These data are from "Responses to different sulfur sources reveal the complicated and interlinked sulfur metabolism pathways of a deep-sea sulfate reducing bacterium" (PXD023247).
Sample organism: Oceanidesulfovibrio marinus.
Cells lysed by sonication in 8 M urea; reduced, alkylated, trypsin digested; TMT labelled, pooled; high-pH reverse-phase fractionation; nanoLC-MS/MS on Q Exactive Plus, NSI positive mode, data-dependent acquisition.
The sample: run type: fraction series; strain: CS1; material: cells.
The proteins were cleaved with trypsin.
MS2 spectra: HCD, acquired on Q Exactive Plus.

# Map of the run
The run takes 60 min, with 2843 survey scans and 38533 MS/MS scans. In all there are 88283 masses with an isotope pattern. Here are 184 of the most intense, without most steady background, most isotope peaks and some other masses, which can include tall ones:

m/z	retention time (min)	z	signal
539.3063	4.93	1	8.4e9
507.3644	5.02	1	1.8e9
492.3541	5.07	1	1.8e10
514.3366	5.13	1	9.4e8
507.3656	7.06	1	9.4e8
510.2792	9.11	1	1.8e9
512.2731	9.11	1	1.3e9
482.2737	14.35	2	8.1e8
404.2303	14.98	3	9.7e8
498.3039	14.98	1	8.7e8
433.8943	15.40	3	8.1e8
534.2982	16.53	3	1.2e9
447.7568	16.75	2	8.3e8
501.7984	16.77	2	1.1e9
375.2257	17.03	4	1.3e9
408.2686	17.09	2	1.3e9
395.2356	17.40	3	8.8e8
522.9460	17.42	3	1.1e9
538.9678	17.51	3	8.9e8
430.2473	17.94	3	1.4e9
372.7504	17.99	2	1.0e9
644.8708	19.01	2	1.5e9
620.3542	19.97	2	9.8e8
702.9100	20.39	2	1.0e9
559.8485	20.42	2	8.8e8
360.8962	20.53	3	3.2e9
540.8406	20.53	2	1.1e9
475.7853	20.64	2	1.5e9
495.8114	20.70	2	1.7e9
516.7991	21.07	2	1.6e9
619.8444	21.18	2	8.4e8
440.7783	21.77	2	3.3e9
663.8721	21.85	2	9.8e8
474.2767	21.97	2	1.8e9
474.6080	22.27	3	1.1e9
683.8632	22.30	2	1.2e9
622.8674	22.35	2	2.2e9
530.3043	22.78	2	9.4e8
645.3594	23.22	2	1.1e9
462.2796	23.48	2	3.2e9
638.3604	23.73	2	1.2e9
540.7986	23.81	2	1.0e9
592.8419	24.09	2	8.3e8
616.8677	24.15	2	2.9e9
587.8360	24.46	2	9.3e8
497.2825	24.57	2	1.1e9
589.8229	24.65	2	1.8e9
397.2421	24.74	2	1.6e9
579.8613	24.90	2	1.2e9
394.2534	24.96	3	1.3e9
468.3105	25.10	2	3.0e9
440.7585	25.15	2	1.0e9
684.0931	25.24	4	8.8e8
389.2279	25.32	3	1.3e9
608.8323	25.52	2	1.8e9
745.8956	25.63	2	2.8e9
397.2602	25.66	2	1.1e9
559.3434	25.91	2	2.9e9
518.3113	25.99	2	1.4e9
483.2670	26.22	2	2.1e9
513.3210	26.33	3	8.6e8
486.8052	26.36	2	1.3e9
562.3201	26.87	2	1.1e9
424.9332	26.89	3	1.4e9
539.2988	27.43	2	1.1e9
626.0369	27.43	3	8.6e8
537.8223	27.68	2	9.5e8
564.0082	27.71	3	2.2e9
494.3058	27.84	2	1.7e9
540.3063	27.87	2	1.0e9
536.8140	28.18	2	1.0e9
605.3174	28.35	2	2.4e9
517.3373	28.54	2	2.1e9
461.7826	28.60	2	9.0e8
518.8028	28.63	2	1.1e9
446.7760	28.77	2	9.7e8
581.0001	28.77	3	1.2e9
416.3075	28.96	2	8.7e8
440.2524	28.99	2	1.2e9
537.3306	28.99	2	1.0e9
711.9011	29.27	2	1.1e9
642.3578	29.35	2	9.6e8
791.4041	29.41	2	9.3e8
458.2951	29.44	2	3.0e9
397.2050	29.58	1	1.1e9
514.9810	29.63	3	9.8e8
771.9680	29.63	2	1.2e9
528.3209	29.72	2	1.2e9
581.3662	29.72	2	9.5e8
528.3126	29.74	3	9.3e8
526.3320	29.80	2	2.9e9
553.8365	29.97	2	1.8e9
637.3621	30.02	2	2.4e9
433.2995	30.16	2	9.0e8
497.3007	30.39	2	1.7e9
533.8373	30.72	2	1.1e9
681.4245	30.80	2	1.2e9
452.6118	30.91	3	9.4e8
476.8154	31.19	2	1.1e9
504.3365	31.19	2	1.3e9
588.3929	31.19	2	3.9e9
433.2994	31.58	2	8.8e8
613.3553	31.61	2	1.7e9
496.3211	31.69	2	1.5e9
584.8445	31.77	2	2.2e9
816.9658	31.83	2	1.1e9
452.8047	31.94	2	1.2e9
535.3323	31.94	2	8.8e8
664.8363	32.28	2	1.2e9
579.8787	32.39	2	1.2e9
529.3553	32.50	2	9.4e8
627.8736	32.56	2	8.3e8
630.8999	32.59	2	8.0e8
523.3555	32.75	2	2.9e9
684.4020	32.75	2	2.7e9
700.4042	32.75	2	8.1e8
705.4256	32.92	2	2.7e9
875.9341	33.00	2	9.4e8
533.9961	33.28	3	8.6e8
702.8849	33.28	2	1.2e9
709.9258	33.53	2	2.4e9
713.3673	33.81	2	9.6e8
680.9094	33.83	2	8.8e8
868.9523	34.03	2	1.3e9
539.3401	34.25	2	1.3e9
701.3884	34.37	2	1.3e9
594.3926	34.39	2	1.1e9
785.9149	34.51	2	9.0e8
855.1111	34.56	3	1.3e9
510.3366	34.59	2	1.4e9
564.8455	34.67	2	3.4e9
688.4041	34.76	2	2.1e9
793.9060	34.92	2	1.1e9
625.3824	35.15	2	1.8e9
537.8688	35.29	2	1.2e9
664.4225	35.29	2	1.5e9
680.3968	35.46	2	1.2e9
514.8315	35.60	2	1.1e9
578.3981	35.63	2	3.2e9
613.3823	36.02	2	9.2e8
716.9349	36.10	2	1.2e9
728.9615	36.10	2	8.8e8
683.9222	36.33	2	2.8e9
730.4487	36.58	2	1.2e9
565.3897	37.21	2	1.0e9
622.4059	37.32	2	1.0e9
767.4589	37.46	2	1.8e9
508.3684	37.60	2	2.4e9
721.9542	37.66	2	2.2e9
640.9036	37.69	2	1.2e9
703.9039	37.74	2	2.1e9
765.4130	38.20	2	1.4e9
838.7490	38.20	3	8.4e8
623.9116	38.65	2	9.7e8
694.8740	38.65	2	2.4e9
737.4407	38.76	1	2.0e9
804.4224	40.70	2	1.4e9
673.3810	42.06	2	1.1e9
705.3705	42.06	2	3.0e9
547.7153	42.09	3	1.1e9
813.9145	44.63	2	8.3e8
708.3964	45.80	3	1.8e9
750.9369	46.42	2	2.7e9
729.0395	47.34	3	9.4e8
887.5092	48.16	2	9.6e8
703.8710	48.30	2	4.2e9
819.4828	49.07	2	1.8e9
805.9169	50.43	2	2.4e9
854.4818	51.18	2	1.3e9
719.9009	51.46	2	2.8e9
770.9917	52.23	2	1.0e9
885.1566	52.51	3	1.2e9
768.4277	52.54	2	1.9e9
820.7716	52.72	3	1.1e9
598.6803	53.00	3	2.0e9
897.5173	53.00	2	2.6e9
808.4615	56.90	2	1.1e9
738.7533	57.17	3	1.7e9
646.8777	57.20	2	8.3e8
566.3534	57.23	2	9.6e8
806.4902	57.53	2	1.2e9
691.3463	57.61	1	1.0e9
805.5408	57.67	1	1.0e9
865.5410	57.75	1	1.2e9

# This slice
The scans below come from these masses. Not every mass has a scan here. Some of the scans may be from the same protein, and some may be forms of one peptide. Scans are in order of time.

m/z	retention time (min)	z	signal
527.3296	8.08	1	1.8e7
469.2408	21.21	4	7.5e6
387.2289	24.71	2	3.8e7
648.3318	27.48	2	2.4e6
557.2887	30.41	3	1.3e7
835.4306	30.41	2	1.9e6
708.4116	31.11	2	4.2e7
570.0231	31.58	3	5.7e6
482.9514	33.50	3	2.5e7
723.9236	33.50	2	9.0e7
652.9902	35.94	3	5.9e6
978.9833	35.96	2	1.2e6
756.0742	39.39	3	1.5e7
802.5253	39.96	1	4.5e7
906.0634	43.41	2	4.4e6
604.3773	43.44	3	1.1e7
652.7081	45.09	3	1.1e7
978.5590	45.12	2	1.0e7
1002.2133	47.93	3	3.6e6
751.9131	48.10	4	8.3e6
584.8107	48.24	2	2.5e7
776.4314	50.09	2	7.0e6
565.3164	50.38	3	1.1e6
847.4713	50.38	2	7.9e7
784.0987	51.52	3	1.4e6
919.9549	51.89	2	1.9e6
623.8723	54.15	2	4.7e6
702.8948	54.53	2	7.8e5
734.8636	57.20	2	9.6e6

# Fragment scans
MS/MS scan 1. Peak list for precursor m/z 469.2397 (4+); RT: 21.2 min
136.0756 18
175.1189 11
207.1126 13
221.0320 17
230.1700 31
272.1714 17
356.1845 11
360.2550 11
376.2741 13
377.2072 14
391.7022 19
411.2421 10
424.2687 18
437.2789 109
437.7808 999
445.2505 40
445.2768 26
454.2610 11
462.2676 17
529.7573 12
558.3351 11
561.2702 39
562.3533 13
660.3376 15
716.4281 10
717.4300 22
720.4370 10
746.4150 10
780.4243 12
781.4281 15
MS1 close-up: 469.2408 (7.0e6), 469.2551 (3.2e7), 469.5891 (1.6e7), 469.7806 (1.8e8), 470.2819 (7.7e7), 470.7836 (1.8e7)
Marked peaks: -
Sequence: no confident match

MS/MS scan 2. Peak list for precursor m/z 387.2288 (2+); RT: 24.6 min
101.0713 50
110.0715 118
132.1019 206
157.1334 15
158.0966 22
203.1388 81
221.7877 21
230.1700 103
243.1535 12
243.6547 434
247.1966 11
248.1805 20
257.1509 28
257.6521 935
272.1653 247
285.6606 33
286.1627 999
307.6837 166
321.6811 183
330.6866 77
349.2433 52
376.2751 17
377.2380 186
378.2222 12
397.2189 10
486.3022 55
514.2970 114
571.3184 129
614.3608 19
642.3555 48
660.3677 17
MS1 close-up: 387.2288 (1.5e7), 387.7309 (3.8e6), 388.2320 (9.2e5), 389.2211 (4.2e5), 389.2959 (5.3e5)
Marked peaks: -
Sequence: no reliable match

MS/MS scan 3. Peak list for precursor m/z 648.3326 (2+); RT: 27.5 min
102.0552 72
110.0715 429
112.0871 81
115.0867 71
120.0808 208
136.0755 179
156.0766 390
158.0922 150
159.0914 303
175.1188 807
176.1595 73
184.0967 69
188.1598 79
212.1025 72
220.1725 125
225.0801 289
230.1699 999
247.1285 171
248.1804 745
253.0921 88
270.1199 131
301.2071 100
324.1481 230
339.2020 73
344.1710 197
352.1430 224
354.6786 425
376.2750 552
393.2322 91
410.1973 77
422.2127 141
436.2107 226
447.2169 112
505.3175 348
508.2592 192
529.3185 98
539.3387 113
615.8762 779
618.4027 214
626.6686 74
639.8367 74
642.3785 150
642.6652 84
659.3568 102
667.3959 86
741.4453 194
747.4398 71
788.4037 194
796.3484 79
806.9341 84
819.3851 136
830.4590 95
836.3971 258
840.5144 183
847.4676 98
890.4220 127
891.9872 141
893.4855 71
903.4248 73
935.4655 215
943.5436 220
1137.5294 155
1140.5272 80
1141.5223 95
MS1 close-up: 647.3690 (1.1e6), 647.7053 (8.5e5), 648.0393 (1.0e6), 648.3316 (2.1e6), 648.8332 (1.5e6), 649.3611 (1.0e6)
Marked peaks:
- y1, 175.1188
- y6, 659.3568
- y7, 788.4037
- y8, 903.4248
- b1, 393.2322
- b2, 508.2592
- b6, 836.3971
- b7, 935.4655
- y1-NH3, 158.0922
- y2-NH3, 344.1710
- immonium E, 102.0552
- immonium R-NH3, 112.0871
- immonium Y, 136.0755
- immonium W, 159.0914
- tag ion, 230.1699
Sequence: [TMT6plex]-YDEGAAVWR (99%)
From: histidine kinase (E8L03_01610, A0ABX6ND74)

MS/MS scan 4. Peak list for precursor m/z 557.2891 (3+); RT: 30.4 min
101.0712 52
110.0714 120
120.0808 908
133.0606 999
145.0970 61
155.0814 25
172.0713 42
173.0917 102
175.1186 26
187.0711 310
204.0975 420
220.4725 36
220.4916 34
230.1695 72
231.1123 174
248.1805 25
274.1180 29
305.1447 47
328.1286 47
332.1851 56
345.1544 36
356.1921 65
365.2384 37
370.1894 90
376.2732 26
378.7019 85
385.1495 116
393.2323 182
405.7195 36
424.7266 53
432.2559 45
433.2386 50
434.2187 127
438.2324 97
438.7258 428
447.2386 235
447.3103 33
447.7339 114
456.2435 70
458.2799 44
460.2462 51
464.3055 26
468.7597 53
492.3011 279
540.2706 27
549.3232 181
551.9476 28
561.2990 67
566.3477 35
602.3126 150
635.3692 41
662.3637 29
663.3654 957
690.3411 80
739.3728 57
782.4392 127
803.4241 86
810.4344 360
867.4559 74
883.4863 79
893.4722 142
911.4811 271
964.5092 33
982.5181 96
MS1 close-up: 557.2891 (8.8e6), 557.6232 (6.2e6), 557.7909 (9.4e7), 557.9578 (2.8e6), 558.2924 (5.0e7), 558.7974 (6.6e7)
Marked peaks:
- y1, 175.1186
- y4, 432.2559
- y5, 561.2990
- y6, 690.3411
- y7, 803.4241
- b3, 602.3126
- b4, 739.3728
- b4²⁺, 370.1894
- b5²⁺, 434.2187
- immonium Q, 101.0712
- immonium H, 110.0714
- tag ion, 230.1695
Sequence: [TMT6plex]-AWDHQLEESLGR (90%)
From: histidine kinase (E8L03_01610, A0ABX6ND74)

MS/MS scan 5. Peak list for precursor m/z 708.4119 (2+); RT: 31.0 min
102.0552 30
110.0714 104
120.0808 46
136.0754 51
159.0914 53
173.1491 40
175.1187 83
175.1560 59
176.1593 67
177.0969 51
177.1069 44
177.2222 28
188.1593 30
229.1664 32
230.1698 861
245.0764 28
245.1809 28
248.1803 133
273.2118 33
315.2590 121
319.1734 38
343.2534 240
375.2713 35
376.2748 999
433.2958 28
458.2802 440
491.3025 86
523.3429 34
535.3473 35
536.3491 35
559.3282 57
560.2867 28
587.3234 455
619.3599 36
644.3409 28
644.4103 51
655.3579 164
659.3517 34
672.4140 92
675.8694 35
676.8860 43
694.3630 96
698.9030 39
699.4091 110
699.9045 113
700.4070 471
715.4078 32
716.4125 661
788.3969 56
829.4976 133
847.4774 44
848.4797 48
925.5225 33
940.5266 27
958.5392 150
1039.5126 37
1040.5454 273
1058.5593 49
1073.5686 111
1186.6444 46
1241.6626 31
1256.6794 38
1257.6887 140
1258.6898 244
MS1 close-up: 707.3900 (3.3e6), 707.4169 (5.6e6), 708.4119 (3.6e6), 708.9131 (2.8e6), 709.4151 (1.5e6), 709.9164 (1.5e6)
Marked peaks:
- y1, 376.2748
- y2, 491.3025
- y3, 619.3599
- y4, 716.4125
- y5, 829.4976
- y6, 958.5392
- y7, 1073.5686
- b1, 343.2534
- b2, 458.2802
- b3, 587.3234
- b4, 700.4070
- b6, 925.5225
- b7, 1040.5454
- y6-H2O, 940.5266
- a1, 315.2590
- a3, 559.3282
- a4, 672.4140
- parent-H2O²⁺, 699.4091
- int(N[Deamidated]E), 245.0764
- immonium E, 102.0552
- tag ion, 230.1698
- parent-H2O²⁺ iso1, 699.9045
Sequence: [TMT6plex]-LN[Deamidated]ELPQDK[TMT6plex] (99%)
From: Pyridine nucleotide-disulfide oxidoreductase (E8L03_03750, A0ABX6NCM5)

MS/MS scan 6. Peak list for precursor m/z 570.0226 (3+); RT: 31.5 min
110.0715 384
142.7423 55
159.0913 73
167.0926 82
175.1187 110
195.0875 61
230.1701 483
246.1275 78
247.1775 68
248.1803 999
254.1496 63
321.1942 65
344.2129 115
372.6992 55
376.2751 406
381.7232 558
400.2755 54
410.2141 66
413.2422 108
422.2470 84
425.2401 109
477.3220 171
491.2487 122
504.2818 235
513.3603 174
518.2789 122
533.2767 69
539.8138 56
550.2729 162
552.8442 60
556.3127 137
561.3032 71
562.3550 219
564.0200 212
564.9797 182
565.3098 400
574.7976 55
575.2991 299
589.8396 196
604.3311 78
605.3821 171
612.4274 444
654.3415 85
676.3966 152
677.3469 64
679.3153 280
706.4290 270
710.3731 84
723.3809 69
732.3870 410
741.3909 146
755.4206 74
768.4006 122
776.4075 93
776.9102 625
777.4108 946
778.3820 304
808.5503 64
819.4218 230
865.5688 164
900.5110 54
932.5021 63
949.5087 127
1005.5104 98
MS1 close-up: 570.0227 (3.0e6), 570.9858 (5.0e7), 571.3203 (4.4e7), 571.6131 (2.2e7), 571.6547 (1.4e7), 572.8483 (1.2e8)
Marked peaks:
- y1, 376.2751
- y2, 477.3220
- y3, 605.3821
- y4, 706.4290
- y5²⁺, 422.2470
- y6, 900.5110
- b2, 400.2755
- b3, 513.3603
- b4, 612.4274
- b6, 808.5503
- b7, 865.5688
- y5-H2O²⁺, 413.2422
- y8-H2O²⁺, 539.8138
- y9-NH3²⁺, 589.8396
- parent-H2O³⁺, 564.0200
- int(PVG), 254.1496
- immonium H, 110.0715
- tag ion, 230.1701
Sequence: [TMT6plex]-GLLVPVGHTQTK[TMT6plex] (99%)
From: histidine kinase (E8L03_01610, A0ABX6ND74)

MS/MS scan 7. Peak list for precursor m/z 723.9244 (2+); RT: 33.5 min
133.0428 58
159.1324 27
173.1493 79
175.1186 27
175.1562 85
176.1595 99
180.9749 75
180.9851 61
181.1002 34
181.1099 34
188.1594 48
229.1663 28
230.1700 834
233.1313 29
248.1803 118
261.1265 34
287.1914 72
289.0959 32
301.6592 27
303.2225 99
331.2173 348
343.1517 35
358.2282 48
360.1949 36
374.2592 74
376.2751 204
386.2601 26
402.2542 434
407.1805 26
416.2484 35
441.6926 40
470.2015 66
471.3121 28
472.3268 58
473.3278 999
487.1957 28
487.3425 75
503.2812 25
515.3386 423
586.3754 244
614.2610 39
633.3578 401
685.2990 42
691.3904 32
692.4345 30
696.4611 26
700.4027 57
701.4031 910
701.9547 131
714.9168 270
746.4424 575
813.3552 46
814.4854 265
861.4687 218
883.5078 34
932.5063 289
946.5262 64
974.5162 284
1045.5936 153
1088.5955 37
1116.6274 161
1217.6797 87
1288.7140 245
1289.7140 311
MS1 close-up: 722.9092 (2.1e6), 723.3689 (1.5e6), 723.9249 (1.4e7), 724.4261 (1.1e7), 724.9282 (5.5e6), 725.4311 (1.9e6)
Marked peaks:
- y1, 376.2751
- y2, 473.3278
- y3, 633.3578
- y4, 746.4424
- y5, 861.4687
- y6, 932.5063
- y7, 1045.5936
- y8, 1116.6274
- b1, 331.2173
- b2, 402.2542
- b3, 515.3386
- b4, 586.3754
- b5, 701.4031
- b6, 814.4854
- b7, 974.5162
- a1, 303.2225
- a2, 374.2592
- a3, 487.3425
- a7, 946.5262
- parent-H2O²⁺, 714.9168
- immonium C(cam), 133.0428
- tag ion, 230.1700
Sequence: [TMT6plex]-TALADIC[Carbamidomethyl]PK[TMT6plex] (99%)
From: Aminopeptidase P family protein (E8L03_02305, A0ABX6NB64)

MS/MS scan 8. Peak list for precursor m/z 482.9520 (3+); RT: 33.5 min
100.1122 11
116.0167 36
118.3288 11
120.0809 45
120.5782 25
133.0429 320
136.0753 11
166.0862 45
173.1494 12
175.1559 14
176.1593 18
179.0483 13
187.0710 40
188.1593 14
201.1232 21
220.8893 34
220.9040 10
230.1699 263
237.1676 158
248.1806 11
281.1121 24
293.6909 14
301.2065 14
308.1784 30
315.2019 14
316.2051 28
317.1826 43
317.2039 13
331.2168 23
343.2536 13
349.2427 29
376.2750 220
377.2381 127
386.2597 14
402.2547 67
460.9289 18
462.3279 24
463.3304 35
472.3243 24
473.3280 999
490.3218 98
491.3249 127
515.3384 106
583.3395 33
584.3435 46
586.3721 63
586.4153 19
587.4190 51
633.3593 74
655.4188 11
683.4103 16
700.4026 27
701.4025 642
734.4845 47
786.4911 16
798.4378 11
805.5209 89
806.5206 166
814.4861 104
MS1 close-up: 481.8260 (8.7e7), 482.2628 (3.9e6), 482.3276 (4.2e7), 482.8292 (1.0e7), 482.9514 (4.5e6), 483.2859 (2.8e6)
Same neutral mass as scan 7, at another charge and at about the same time. The peaks in common include that scan's b2, b3, b4, b5, b6, y1, y2 and y3.
Marked peaks:
- y1, 376.2750
- y2, 473.3280
- y2²⁺, 237.1676
- y3, 633.3593
- y3²⁺, 317.1826
- b1, 331.2168
- b2, 402.2547
- b3, 515.3384
- b4, 586.3721
- b5, 701.4025
- b6, 814.4861
- a6, 786.4911
- int(AD), 187.0710
- immonium C(cam), 133.0429
- tag ion, 230.1699
Sequence: [TMT6plex]-TALADIC[Carbamidomethyl]PK[TMT6plex] (99%)
From: Aminopeptidase P family protein (E8L03_02305, A0ABX6NB64)

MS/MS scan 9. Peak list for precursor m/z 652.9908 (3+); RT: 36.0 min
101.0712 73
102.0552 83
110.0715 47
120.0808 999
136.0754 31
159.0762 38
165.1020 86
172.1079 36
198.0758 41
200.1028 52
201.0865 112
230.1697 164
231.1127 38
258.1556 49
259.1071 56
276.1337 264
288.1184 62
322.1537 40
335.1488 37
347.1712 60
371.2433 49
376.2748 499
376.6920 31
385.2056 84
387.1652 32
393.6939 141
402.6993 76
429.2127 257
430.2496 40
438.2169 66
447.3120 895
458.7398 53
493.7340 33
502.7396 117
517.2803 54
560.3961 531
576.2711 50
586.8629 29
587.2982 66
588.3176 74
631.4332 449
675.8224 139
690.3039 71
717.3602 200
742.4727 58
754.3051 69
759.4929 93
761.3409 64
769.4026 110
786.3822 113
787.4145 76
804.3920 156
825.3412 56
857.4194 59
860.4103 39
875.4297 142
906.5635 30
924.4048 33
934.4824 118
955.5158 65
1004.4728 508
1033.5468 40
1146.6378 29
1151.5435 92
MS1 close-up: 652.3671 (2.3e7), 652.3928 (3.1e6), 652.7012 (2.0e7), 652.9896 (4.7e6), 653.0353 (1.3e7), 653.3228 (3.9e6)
Marked peaks:
- y2, 322.1537
- y6, 754.3051
- y7, 825.3412
- y8, 924.4048
- b3, 587.2982
- b5, 787.4145
- b6, 934.4824
- b7, 1033.5468
- y2-CH4SO, 258.1556
- y6-CH4SO, 690.3039
- y7-CH4SO, 761.3409
- y8-CH4SO, 860.4103
- b5-H2O, 769.4026
- immonium Q, 101.0712
- immonium E, 102.0552
- immonium F, 120.0808
- tag ion, 230.1697
Sequence: [TMT6plex]-QDNISFVVASTEDM[Oxidation]R (99%)
From: DUF3574 domain-containing protein (E8L03_19990, A0ABX6NKC9)

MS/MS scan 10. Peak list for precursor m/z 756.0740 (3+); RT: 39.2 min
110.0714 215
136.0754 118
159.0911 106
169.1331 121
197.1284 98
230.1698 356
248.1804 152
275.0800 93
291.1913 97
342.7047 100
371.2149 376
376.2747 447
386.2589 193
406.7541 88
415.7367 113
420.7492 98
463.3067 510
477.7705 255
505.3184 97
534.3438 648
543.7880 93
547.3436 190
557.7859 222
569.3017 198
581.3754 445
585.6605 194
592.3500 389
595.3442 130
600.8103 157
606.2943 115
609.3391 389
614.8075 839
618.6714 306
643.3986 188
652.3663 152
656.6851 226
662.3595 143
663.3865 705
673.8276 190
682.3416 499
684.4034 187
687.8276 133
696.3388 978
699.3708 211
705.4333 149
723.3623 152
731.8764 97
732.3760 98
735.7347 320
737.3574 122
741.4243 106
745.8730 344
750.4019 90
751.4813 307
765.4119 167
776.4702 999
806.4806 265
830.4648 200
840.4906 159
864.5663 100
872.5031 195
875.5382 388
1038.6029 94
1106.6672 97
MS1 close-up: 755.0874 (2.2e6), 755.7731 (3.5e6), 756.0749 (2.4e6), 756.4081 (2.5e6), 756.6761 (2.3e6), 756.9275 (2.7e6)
Marked peaks:
- y1, 376.2747
- y2, 463.3067
- y3, 534.3438
- y4, 663.3865
- y5, 776.4702
- y6, 875.5382
- y7, 1038.6029
- b3, 547.3436
- b4, 684.4034
- b4²⁺, 342.7047
- b5, 741.4243
- b5²⁺, 371.2149
- b6, 840.4906
- b6²⁺, 420.7492
- b7²⁺, 477.7705
- b8²⁺, 557.7859
- b9²⁺, 614.8075
- b10²⁺, 696.3388
- b11²⁺, 745.8730
- b9-NH3²⁺, 606.2943
- b10-NH3²⁺, 687.8276
- b11-NH3²⁺, 737.3574
- parent-NH3³⁺, 750.4019
- int(NC[Carbamidomethyl]), 275.0800
- immonium H, 110.0714
- immonium Y, 136.0754
- tag ion, 230.1698
Sequence: [TMT6plex]-GLFHGVNC[Carbamidomethyl]NYVLEASK[TMT6plex] (99%)
From: Pyridine nucleotide-disulfide oxidoreductase (E8L03_03750, A0ABX6NCM5)

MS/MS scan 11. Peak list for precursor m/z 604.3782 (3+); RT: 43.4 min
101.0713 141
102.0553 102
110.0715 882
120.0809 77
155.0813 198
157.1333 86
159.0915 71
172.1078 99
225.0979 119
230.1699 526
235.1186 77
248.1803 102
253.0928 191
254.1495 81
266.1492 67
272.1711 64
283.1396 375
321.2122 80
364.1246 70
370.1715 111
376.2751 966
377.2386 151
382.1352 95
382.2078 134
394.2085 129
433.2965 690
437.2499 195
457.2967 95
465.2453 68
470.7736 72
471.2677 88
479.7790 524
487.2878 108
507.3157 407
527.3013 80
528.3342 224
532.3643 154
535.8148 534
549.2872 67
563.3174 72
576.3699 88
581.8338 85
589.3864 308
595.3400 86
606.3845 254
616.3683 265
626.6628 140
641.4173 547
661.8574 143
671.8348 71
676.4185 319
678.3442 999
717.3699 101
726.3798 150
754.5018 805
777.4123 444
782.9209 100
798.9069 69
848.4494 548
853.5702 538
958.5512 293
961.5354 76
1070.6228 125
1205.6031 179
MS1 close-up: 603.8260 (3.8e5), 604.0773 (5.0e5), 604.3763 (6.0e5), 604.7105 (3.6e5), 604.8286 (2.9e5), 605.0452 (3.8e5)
Marked peaks:
- y1, 376.2751
- y2, 433.2965
- y3, 532.3643
- y4, 589.3864
- y5, 676.4185
- y8, 958.5512
- y8²⁺, 479.7790
- b3, 528.3342
- b4, 641.4173
- b5, 754.5018
- b6, 853.5702
- y8-H2O²⁺, 470.7736
- y8-NH3²⁺, 471.2677
- int(VPG), 254.1495
- int(PGQ), 283.1396
- int(PGQS), 370.1715
- int(VPGQ), 382.2078
- immonium Q, 101.0713
- tag ion, 230.1699
Sequence: [TMT6plex]-GQLLLVPGQSGVGK[TMT6plex] (99%)
From: histidine kinase (E8L03_01610, A0ABX6ND74)

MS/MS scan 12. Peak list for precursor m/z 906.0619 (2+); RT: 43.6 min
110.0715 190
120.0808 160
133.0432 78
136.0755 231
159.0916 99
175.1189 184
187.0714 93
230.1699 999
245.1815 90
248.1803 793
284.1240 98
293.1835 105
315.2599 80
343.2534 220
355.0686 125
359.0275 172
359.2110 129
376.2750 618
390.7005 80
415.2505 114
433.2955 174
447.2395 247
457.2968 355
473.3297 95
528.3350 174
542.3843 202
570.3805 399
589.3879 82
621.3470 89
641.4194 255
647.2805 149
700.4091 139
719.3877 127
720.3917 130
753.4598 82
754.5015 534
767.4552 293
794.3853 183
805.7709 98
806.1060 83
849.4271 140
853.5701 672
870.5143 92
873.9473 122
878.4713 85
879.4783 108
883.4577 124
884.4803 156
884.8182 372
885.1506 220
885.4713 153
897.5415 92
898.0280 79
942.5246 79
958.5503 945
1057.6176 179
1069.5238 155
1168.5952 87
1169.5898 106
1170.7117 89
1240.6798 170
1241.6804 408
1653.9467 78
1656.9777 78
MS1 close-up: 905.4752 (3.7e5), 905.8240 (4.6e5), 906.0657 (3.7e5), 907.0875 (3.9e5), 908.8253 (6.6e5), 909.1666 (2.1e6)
The same neutral mass as scan 11, in a different charge state and at about the same time. Recurring here: scan 11's b3, b4, b5, b6, y1, y2, y4 and y8.
Marked peaks:
- y1, 376.2750
- y2, 433.2955
- y4, 589.3879
- y8, 958.5503
- y9, 1057.6176
- y10, 1170.7117
- b2, 415.2505
- b3, 528.3350
- b4, 641.4194
- b5, 754.5015
- b6, 853.5701
- parent-NH3²⁺, 897.5415
- tag ion, 230.1699
Sequence: [TMT6plex]-GQLLLVPGQSGVGK[TMT6plex] (99%)
From: histidine kinase (E8L03_01610, A0ABX6ND74)

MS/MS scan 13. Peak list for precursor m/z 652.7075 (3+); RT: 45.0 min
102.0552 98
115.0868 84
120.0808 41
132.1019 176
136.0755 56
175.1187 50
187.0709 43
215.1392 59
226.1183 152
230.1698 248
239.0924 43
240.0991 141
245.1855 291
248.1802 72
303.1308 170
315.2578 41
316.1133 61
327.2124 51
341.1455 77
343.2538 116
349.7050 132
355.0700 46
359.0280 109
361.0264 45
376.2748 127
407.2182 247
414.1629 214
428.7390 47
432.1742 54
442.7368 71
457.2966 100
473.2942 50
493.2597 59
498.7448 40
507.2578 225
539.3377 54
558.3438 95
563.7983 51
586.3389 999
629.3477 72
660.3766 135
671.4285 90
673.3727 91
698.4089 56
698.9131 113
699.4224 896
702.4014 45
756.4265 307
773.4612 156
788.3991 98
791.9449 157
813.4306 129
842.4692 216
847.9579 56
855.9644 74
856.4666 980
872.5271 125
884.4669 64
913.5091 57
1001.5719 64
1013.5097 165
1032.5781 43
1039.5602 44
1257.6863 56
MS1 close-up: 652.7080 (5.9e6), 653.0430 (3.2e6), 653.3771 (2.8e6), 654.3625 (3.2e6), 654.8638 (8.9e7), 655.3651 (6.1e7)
Marked peaks:
- y1, 132.1019
- y2, 245.1855
- y7, 1032.5781
- y9, 1257.6863
- y9²⁺, 629.3477
- b1, 343.2538
- b2, 457.2966
- b3, 586.3389
- b4, 699.4224
- b7, 1039.5602
- b8²⁺, 698.9131
- b9²⁺, 756.4265
- b10²⁺, 791.9449
- b11²⁺, 856.4666
- b11-NH3²⁺, 847.9579
- a1, 315.2578
- a3, 558.3438
- a4, 671.4285
- int(DA), 187.0709
- int(PQ), 226.1183
- int(DAE), 316.1133
- int(PQD), 341.1455
- int(DK[TMT6plex]), 473.2942
- int(K[TMT6plex]DAE), 673.3727
- int(PQDK[TMT6plex]D), 813.4306
- int(PQDK[TMT6plex]DA), 884.4669
- immonium E, 102.0552
- tag ion, 230.1698
Sequence: [TMT6plex]-LNELPQDK[TMT6plex]DAEIL (99%)
From: Pyridine nucleotide-disulfide oxidoreductase (E8L03_03750, A0ABX6NCM5)

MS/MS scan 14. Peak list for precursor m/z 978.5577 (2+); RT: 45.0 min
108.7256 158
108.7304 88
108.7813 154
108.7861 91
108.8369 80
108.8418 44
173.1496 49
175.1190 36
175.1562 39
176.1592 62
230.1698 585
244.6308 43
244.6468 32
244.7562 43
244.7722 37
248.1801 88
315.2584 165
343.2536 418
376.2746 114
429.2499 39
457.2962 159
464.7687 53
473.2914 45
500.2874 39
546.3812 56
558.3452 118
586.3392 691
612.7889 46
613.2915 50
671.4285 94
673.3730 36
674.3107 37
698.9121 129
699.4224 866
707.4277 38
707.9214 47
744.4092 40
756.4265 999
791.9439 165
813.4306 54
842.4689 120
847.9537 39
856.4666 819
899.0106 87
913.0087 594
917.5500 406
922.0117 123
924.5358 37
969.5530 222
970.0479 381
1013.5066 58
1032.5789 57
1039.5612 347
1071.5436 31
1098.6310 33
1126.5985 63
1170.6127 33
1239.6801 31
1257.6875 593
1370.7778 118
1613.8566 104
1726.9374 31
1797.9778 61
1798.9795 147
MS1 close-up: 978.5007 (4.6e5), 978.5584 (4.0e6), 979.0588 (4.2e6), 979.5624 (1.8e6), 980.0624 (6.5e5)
Same neutral mass as scan 13, at another charge and at about the same time. The peaks in common include scan 13's b4, b7, b8²⁺, b9²⁺, b10²⁺, b11²⁺, y7 and y9.
Marked peaks:
- y6, 917.5500
- y7, 1032.5789
- y9, 1257.6875
- y10, 1370.7778
- y12, 1613.8566
- b1, 343.2536
- b2, 457.2962
- b3, 586.3392
- b4, 699.4224
- b6, 924.5358
- b7, 1039.5612
- b8²⁺, 698.9121
- b9²⁺, 756.4265
- b10²⁺, 791.9439
- b11²⁺, 856.4666
- b12²⁺, 913.0087
- y9-H2O, 1239.6801
- b11-NH3²⁺, 847.9537
- a1, 315.2584
- a3, 558.3452
- a4, 671.4285
- parent-H2O²⁺, 969.5530
- parent-NH3²⁺, 970.0479
- int(DK[TMT6plex]), 473.2914
- int(K[TMT6plex]DAE), 673.3730
- int(PQDK[TMT6plex]D), 813.4306
- tag ion, 230.1698
Sequence: [TMT6plex]-LNELPQDK[TMT6plex]DAEIL (99%)
From: Pyridine nucleotide-disulfide oxidoreductase (E8L03_03750, A0ABX6NCM5)

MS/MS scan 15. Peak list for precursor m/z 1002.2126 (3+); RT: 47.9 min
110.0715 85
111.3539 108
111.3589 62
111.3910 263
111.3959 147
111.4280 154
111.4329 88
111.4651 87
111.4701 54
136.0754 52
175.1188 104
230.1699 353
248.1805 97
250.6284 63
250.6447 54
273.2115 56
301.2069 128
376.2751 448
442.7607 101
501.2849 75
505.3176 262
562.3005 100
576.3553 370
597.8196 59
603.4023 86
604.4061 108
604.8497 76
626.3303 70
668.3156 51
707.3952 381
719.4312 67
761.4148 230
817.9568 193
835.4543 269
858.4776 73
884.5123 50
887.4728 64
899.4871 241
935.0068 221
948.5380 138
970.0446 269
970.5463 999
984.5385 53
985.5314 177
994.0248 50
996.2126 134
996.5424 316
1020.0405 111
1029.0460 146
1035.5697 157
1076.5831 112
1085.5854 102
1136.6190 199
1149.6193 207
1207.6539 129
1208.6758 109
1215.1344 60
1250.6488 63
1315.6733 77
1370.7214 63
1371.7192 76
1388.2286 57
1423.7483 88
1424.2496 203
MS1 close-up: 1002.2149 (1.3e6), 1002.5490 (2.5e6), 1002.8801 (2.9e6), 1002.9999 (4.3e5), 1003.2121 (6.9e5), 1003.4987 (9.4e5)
Marked peaks:
- y1, 376.2751
- y2, 505.3176
- y3, 576.3553
- y4, 707.3952
- y5, 835.4543
- y6, 948.5380
- y7, 1035.5697
- y8, 1136.6190
- y9, 1207.6539
- y10, 1370.7214
- b1, 301.2069
- b3, 501.2849
- b6, 884.5123
- b6²⁺, 442.7607
- b10²⁺, 604.8497
- b13²⁺, 761.4148
- b14²⁺, 817.9568
- b15²⁺, 899.4871
- b16²⁺, 935.0068
- b17²⁺, 985.5314
- b18²⁺, 1029.0460
- b19²⁺, 1085.5854
- b20²⁺, 1149.6193
- b21²⁺, 1215.1344
- b22²⁺, 1250.6488
- b18-H2O²⁺, 1020.0405
- b19-H2O²⁺, 1076.5831
- a1, 273.2115
- parent-H2O³⁺, 996.2126
- parent-NH3³⁺, 996.5424
- immonium Y, 136.0754
- tag ion, 230.1699
- y10 iso1, 1371.7192
Sequence: [TMT6plex]-AAENLRPGGIPSEIYATSLQMAEK[TMT6plex] (99%)
From: Aminopeptidase P family protein (E8L03_02305, A0ABX6NB64)

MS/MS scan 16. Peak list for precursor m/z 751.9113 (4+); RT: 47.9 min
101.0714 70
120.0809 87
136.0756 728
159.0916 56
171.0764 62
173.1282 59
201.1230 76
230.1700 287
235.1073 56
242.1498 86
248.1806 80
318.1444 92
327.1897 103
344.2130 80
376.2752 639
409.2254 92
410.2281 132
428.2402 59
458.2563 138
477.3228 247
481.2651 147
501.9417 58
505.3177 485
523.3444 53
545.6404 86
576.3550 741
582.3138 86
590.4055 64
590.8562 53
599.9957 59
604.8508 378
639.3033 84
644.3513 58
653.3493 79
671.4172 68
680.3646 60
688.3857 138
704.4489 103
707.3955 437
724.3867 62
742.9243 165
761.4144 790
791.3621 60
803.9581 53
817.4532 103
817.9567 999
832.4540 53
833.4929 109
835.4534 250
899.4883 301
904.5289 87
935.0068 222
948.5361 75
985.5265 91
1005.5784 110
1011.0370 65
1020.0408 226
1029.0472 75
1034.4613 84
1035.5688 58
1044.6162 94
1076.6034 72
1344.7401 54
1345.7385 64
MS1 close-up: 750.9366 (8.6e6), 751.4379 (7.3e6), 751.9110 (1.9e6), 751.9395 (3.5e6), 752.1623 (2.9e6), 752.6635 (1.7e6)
Same neutral mass as scan 15, in a different charge state and at about the same time. Recurring here: that scan's b18²⁺, y1, y2, y3, y4, y5, y6 and y7.
Marked peaks:
- y1, 376.2752
- y2, 505.3177
- y3, 576.3550
- y4, 707.3955
- y5, 835.4534
- y6, 948.5361
- y7, 1035.5688
- b10²⁺, 604.8508
- b13²⁺, 761.4144
- b14²⁺, 817.9567
- b15²⁺, 899.4883
- b16²⁺, 935.0068
- b17²⁺, 985.5265
- b18²⁺, 1029.0472
- y5-H2O²⁺, 409.2254
- b12-NH3²⁺, 688.3857
- b18-H2O²⁺, 1020.0408
- int(SL-CO), 173.1282
- int(SL), 201.1230
- int(YA), 235.1073
- int(LQ), 242.1498
- immonium Q, 101.0714
- immonium Y, 136.0756
- tag ion, 230.1700
Sequence: [TMT6plex]-AAENLRPGGIPSEIYATSLQMAEK[TMT6plex] (99%)
From: Aminopeptidase P family protein (E8L03_02305, A0ABX6NB64)

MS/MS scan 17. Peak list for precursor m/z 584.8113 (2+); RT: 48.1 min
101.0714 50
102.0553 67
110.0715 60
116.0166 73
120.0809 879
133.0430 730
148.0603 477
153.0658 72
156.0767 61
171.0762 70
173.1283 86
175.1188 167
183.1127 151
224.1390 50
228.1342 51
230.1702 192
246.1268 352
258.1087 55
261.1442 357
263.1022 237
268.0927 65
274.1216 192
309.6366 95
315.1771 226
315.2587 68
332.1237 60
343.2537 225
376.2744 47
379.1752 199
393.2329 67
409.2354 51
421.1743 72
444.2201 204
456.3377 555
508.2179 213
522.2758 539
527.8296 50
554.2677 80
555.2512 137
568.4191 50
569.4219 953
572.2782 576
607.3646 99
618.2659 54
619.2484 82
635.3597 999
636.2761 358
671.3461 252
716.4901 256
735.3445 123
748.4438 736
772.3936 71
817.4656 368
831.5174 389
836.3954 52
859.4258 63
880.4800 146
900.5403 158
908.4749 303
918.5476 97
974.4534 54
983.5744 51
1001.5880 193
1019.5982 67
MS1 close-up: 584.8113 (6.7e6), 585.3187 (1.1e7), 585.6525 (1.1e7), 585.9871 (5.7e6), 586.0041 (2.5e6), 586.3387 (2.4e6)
Marked peaks:
- y1, 148.0603
- y2, 261.1442
- y3, 421.1743
- b1, 393.2329
- b2, 522.2758
- b3, 635.3597
- b4, 748.4438
- b5, 908.4749
- a3, 607.3646
- a5, 880.4800
- immonium E, 102.0553
- immonium C(cam), 133.0430
- tag ion, 230.1702
Sequence: [TMT6plex]-YEIIC[Carbamidomethyl]LE (98%)
From: Aminopeptidase P family protein (E8L03_02305, A0ABX6NB64)

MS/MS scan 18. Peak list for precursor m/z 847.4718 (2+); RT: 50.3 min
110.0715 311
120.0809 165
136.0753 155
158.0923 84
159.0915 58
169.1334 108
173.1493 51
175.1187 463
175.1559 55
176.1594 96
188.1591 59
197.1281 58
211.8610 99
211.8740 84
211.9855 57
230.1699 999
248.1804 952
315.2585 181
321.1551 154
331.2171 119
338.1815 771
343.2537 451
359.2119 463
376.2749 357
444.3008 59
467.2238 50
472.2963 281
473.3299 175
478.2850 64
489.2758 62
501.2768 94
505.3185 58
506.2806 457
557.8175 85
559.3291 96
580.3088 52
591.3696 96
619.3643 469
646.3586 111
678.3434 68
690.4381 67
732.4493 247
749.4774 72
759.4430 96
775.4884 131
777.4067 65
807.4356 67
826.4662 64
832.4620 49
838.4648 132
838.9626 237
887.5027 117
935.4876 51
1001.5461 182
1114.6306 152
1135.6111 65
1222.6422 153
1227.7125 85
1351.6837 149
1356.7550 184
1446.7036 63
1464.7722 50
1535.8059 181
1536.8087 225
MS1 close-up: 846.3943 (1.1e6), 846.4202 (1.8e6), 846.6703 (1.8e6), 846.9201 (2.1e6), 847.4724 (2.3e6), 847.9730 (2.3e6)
Marked peaks:
- y1, 175.1187
- y2, 338.1815
- y3, 467.2238
- y4, 580.3088
- y6, 807.4356
- y7, 935.4876
- y9, 1135.6111
- y10, 1222.6422
- y11, 1351.6837
- b1, 343.2537
- b2, 472.2963
- b3, 559.3291
- b4, 646.3586
- b5, 759.4430
- b6, 887.5027
- b7, 1001.5461
- b8, 1114.6306
- b9, 1227.7125
- b10, 1356.7550
- y1-NH3, 158.0923
- y2-NH3, 321.1551
- a1, 315.2585
- a2, 444.3008
- parent-H2O²⁺, 838.4648
- parent-NH3²⁺, 838.9626
- immonium Y, 136.0753
- tag ion, 230.1699
Sequence: [TMT6plex]-LESSLQNILEYR (99%)
From: Aminopeptidase P family protein (E8L03_02305, A0ABX6NB64)

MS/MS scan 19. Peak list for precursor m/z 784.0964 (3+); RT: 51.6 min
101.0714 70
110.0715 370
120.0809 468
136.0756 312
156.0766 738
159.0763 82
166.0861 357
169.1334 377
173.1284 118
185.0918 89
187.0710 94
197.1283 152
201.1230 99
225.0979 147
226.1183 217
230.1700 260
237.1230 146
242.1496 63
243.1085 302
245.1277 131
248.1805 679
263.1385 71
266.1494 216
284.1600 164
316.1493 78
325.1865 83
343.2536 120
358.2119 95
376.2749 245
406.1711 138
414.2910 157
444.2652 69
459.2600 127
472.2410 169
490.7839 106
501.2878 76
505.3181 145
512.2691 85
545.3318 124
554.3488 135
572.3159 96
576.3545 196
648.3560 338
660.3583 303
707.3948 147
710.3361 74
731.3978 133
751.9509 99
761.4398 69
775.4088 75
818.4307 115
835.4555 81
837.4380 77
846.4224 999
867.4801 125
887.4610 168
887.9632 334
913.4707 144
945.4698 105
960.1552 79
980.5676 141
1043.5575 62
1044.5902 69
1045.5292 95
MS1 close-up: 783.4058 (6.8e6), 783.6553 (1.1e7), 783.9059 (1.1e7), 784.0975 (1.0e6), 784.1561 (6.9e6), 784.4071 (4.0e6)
Compared with scan 15, this peptide measures about 654.35 Da lighter. The peaks in common include scan 15's y1, y2, y3, y4 and y5.
Marked peaks:
- y1, 376.2749
- y2, 505.3181
- y3, 576.3545
- y4, 707.3948
- y5, 835.4555
- b4, 554.3488
- b7, 867.4801
- b8, 980.5676
- y5-NH3, 818.4307
- immonium Q, 101.0714
- immonium Y, 136.0756
- tag ion, 230.1700
Sequence: [TMT6plex]-PGGIPSEIYATSLQMAEK[TMT6plex] (90%)
From: Aminopeptidase P family protein (E8L03_02305, A0ABX6NB64)

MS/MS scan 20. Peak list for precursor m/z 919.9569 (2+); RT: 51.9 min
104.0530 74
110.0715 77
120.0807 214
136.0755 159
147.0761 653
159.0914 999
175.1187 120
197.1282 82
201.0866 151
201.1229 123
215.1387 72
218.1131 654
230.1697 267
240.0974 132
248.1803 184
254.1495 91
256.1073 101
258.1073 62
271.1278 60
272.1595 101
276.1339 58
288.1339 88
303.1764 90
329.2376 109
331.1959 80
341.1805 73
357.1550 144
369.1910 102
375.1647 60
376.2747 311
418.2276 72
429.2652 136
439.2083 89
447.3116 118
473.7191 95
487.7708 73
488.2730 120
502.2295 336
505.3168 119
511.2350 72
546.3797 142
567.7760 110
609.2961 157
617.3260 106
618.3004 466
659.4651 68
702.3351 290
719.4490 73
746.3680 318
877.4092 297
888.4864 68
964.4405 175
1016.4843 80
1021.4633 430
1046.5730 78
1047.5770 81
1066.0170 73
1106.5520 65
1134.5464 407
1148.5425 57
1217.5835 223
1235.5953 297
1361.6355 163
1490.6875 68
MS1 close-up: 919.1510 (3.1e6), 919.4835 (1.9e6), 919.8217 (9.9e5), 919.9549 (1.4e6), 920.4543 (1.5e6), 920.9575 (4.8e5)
Marked peaks:
- y1, 147.0761
- y2, 218.1131
- y3, 331.1959
- y4, 418.2276
- b1, 329.2376
- b4, 617.3260
- b5, 746.3680
- b6, 877.4092
- b7, 964.4405
- b8, 1021.4633
- b9, 1134.5464
- b10, 1235.5953
- y2-NH3, 201.0866
- b10-H2O, 1217.5835
- b12-H2O, 1490.6875
- a9, 1106.5520
- int(LT-H2O), 197.1282
- int(SL), 201.1229
- int(LT), 215.1387
- int(GAE-H2O), 240.0974
- int(GLT-H2O), 254.1495
- int(GAE), 258.1073
- int(GLT), 272.1595
- int(TW), 288.1339
- int(TWS-H2O), 357.1550
- int(TWS), 375.1647
- immonium M, 104.0530
- immonium W, 159.0914
- tag ion, 230.1697
Sequence: [TMT6plex]-VC[Carbamidomethyl]GAEMSGLTWSLAQ (99%)
From: Aminopeptidase P family protein (E8L03_02305, A0ABX6NB64)

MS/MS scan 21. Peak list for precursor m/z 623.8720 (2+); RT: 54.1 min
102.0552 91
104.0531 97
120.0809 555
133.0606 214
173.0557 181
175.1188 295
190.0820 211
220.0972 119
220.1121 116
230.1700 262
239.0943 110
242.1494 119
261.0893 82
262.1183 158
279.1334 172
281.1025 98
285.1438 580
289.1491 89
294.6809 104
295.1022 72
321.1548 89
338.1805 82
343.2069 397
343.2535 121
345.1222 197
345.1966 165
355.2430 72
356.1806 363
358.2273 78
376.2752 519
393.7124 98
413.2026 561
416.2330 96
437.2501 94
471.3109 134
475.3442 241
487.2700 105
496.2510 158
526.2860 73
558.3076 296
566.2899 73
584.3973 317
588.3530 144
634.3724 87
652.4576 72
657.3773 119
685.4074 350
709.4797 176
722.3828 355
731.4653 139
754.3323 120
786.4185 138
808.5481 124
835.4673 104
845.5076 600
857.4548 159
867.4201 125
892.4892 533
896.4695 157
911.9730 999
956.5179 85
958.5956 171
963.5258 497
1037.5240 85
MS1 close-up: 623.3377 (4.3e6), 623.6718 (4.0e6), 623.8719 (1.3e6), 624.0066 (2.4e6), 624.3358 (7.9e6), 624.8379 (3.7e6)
Marked peaks:
- y1, 133.0606
- y2, 190.0820
- y3, 289.1491
- b1, 358.2273
- b2, 471.3109
- b3, 584.3973
- b4, 731.4653
- b5, 845.5076
- b6, 958.5956
- y2-NH3, 173.0557
- immonium F, 120.0809
- tag ion, 230.1700
Sequence: [TMT6plex]-QILFNLVGN (50%); [TMT6plex]-QILFNIVGN (50%)
From: histidine kinase (E8L03_01610, A0ABX6ND74)

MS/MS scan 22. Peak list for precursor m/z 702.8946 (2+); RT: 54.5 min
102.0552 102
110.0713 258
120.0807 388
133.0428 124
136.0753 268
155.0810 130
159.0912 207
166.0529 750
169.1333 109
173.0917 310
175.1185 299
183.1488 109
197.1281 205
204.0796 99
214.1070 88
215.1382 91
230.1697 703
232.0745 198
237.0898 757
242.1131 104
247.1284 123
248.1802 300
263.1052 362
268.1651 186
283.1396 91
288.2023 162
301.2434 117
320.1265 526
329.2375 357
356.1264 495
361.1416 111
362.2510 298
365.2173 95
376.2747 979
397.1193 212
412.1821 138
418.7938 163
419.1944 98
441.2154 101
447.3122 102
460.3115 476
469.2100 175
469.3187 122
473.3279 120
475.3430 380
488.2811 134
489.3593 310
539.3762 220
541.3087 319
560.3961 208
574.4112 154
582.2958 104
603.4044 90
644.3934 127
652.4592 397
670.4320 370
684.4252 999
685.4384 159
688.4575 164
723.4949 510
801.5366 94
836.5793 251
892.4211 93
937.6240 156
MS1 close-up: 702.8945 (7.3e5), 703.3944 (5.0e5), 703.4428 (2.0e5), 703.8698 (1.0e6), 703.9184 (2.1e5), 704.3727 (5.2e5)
Marked peaks:
- y1, 166.0529
- y2, 237.0898
- y3, 397.1193
- b1, 329.2375
- b3, 539.3762
- b4, 652.4592
- b5, 723.4949
- b6, 836.5793
- b7, 937.6240
- y1-CH4SO, 102.0552
- y2-CH4SO, 173.0917
- a1, 301.2434
- immonium C(cam), 133.0428
- tag ion, 230.1697
Sequence: [TMT6plex]-VPIIALTAC[Carbamidomethyl]AM[Oxidation] (99%)
From: histidine kinase (E8L03_01610, A0ABX6ND74)

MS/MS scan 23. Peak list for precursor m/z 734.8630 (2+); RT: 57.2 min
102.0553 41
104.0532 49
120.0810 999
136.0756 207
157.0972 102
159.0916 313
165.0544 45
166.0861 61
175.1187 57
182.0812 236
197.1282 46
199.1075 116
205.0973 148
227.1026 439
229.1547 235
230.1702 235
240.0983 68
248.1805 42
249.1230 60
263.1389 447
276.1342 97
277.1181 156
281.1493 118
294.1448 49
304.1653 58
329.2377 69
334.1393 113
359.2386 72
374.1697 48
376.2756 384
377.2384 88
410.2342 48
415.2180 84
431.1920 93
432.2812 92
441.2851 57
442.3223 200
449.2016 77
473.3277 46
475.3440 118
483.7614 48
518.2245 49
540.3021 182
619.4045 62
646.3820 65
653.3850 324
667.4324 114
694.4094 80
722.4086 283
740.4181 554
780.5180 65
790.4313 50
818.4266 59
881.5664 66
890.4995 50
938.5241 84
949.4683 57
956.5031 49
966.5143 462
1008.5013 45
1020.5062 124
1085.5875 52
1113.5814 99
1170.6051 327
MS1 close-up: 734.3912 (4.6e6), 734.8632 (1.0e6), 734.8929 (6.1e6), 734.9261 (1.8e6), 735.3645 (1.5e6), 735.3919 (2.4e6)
Marked peaks:
- y1, 166.0861
- y2, 263.1389
- b1, 329.2377
- b6, 818.4266
- b7, 949.4683
- b8, 1020.5062
- b8-CH4SO, 956.5031
- a6, 790.4313
- immonium E, 102.0553
- immonium M, 104.0532
- immonium F, 120.0810
- immonium W, 159.0916
- tag ion, 230.1702
Sequence: [TMT6plex]-VM[Oxidation]EGGVMAWPF (75%); anything else (25%)
From: Pyridine nucleotide-disulfide oxidoreductase (E8L03_03750, A0ABX6NCM5), if the peptide is right

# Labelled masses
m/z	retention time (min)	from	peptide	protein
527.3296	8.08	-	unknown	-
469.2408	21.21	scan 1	unknown	-
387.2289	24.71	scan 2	unknown	-
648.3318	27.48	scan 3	[TMT6plex]-YDEGAAVWR	histidine kinase (A0ABX6ND74)
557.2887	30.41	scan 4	[TMT6plex]-AWDHQLEESLGR	histidine kinase (A0ABX6ND74)
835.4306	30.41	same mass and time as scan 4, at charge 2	[TMT6plex]-AWDHQLEESLGR	histidine kinase (A0ABX6ND74)
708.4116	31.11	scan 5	[TMT6plex]-LN[Deamidated]ELPQDK[TMT6plex]	Pyridine nucleotide-disulfide oxidoreductase (A0ABX6NCM5)
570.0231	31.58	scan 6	[TMT6plex]-GLLVPVGHTQTK[TMT6plex]	histidine kinase (A0ABX6ND74)
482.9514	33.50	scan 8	[TMT6plex]-TALADIC[Carbamidomethyl]PK[TMT6plex]	Aminopeptidase P family protein (A0ABX6NB64)
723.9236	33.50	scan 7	[TMT6plex]-TALADIC[Carbamidomethyl]PK[TMT6plex]	Aminopeptidase P family protein (A0ABX6NB64)
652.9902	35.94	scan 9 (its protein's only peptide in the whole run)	[TMT6plex]-QDNISFVVASTEDM[Oxidation]R	DUF3574 domain-containing protein (A0ABX6NKC9) (rests on one peptide)
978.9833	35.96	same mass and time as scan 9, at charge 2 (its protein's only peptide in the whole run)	[TMT6plex]-QDNISFVVASTEDM[Oxidation]R	DUF3574 domain-containing protein (A0ABX6NKC9) (rests on one peptide)
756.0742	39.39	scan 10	[TMT6plex]-GLFHGVNC[Carbamidomethyl]NYVLEASK[TMT6plex]	Pyridine nucleotide-disulfide oxidoreductase (A0ABX6NCM5)
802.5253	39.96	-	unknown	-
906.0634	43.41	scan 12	[TMT6plex]-GQLLLVPGQSGVGK[TMT6plex]	histidine kinase (A0ABX6ND74)
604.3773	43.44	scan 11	[TMT6plex]-GQLLLVPGQSGVGK[TMT6plex]	histidine kinase (A0ABX6ND74)
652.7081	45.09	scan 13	[TMT6plex]-LNELPQDK[TMT6plex]DAEIL	Pyridine nucleotide-disulfide oxidoreductase (A0ABX6NCM5)
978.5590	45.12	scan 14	[TMT6plex]-LNELPQDK[TMT6plex]DAEIL	Pyridine nucleotide-disulfide oxidoreductase (A0ABX6NCM5)
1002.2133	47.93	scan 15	[TMT6plex]-AAENLRPGGIPSEIYATSLQMAEK[TMT6plex]	Aminopeptidase P family protein (A0ABX6NB64)
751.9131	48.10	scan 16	[TMT6plex]-AAENLRPGGIPSEIYATSLQMAEK[TMT6plex]	Aminopeptidase P family protein (A0ABX6NB64)
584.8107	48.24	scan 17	[TMT6plex]-YEIIC[Carbamidomethyl]LE	Aminopeptidase P family protein (A0ABX6NB64)
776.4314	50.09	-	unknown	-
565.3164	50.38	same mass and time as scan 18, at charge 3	[TMT6plex]-LESSLQNILEYR	Aminopeptidase P family protein (A0ABX6NB64)
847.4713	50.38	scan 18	[TMT6plex]-LESSLQNILEYR	Aminopeptidase P family protein (A0ABX6NB64)
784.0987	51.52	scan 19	[TMT6plex]-PGGIPSEIYATSLQMAEK[TMT6plex]	Aminopeptidase P family protein (A0ABX6NB64)
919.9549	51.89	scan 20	[TMT6plex]-VC[Carbamidomethyl]GAEMSGLTWSLAQ	Aminopeptidase P family protein (A0ABX6NB64)
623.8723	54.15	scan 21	[TMT6plex]-QILFNLVGN (I or L uncertain)	histidine kinase (A0ABX6ND74)
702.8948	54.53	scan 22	[TMT6plex]-VPIIALTAC[Carbamidomethyl]AM[Oxidation]	histidine kinase (A0ABX6ND74)
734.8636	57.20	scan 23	[TMT6plex]-VM[Oxidation]EGGVMAWPF (uncertain)	Pyridine nucleotide-disulfide oxidoreductase (A0ABX6NCM5), if the peptide is right

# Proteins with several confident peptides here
- Scans 3, 4, 6, 11, 12, 21 and 22: 6 peptides of histidine kinase (E8L03_01610, A0ABX6ND74). These scans cover residues 46-59, 300-308, 379-390, 896-907, 1227-1235 and 1436-1446 of its 1483 residues.
- Scans 5, 10, 13 and 14: 3 peptides of Pyridine nucleotide-disulfide oxidoreductase (E8L03_03750, A0ABX6NCM5). These scans cover residues 460-475 and 512-524 of its 564 residues. Scan 23 may belong here too.
- Scans 7, 8, 15, 16, 17, 18, 19 and 20: 6 peptides of Aminopeptidase P family protein (E8L03_02305, A0ABX6NB64). These scans cover residues 23-31, 76-87, 106-120, 296-319 and 400-406 of its 406 residues.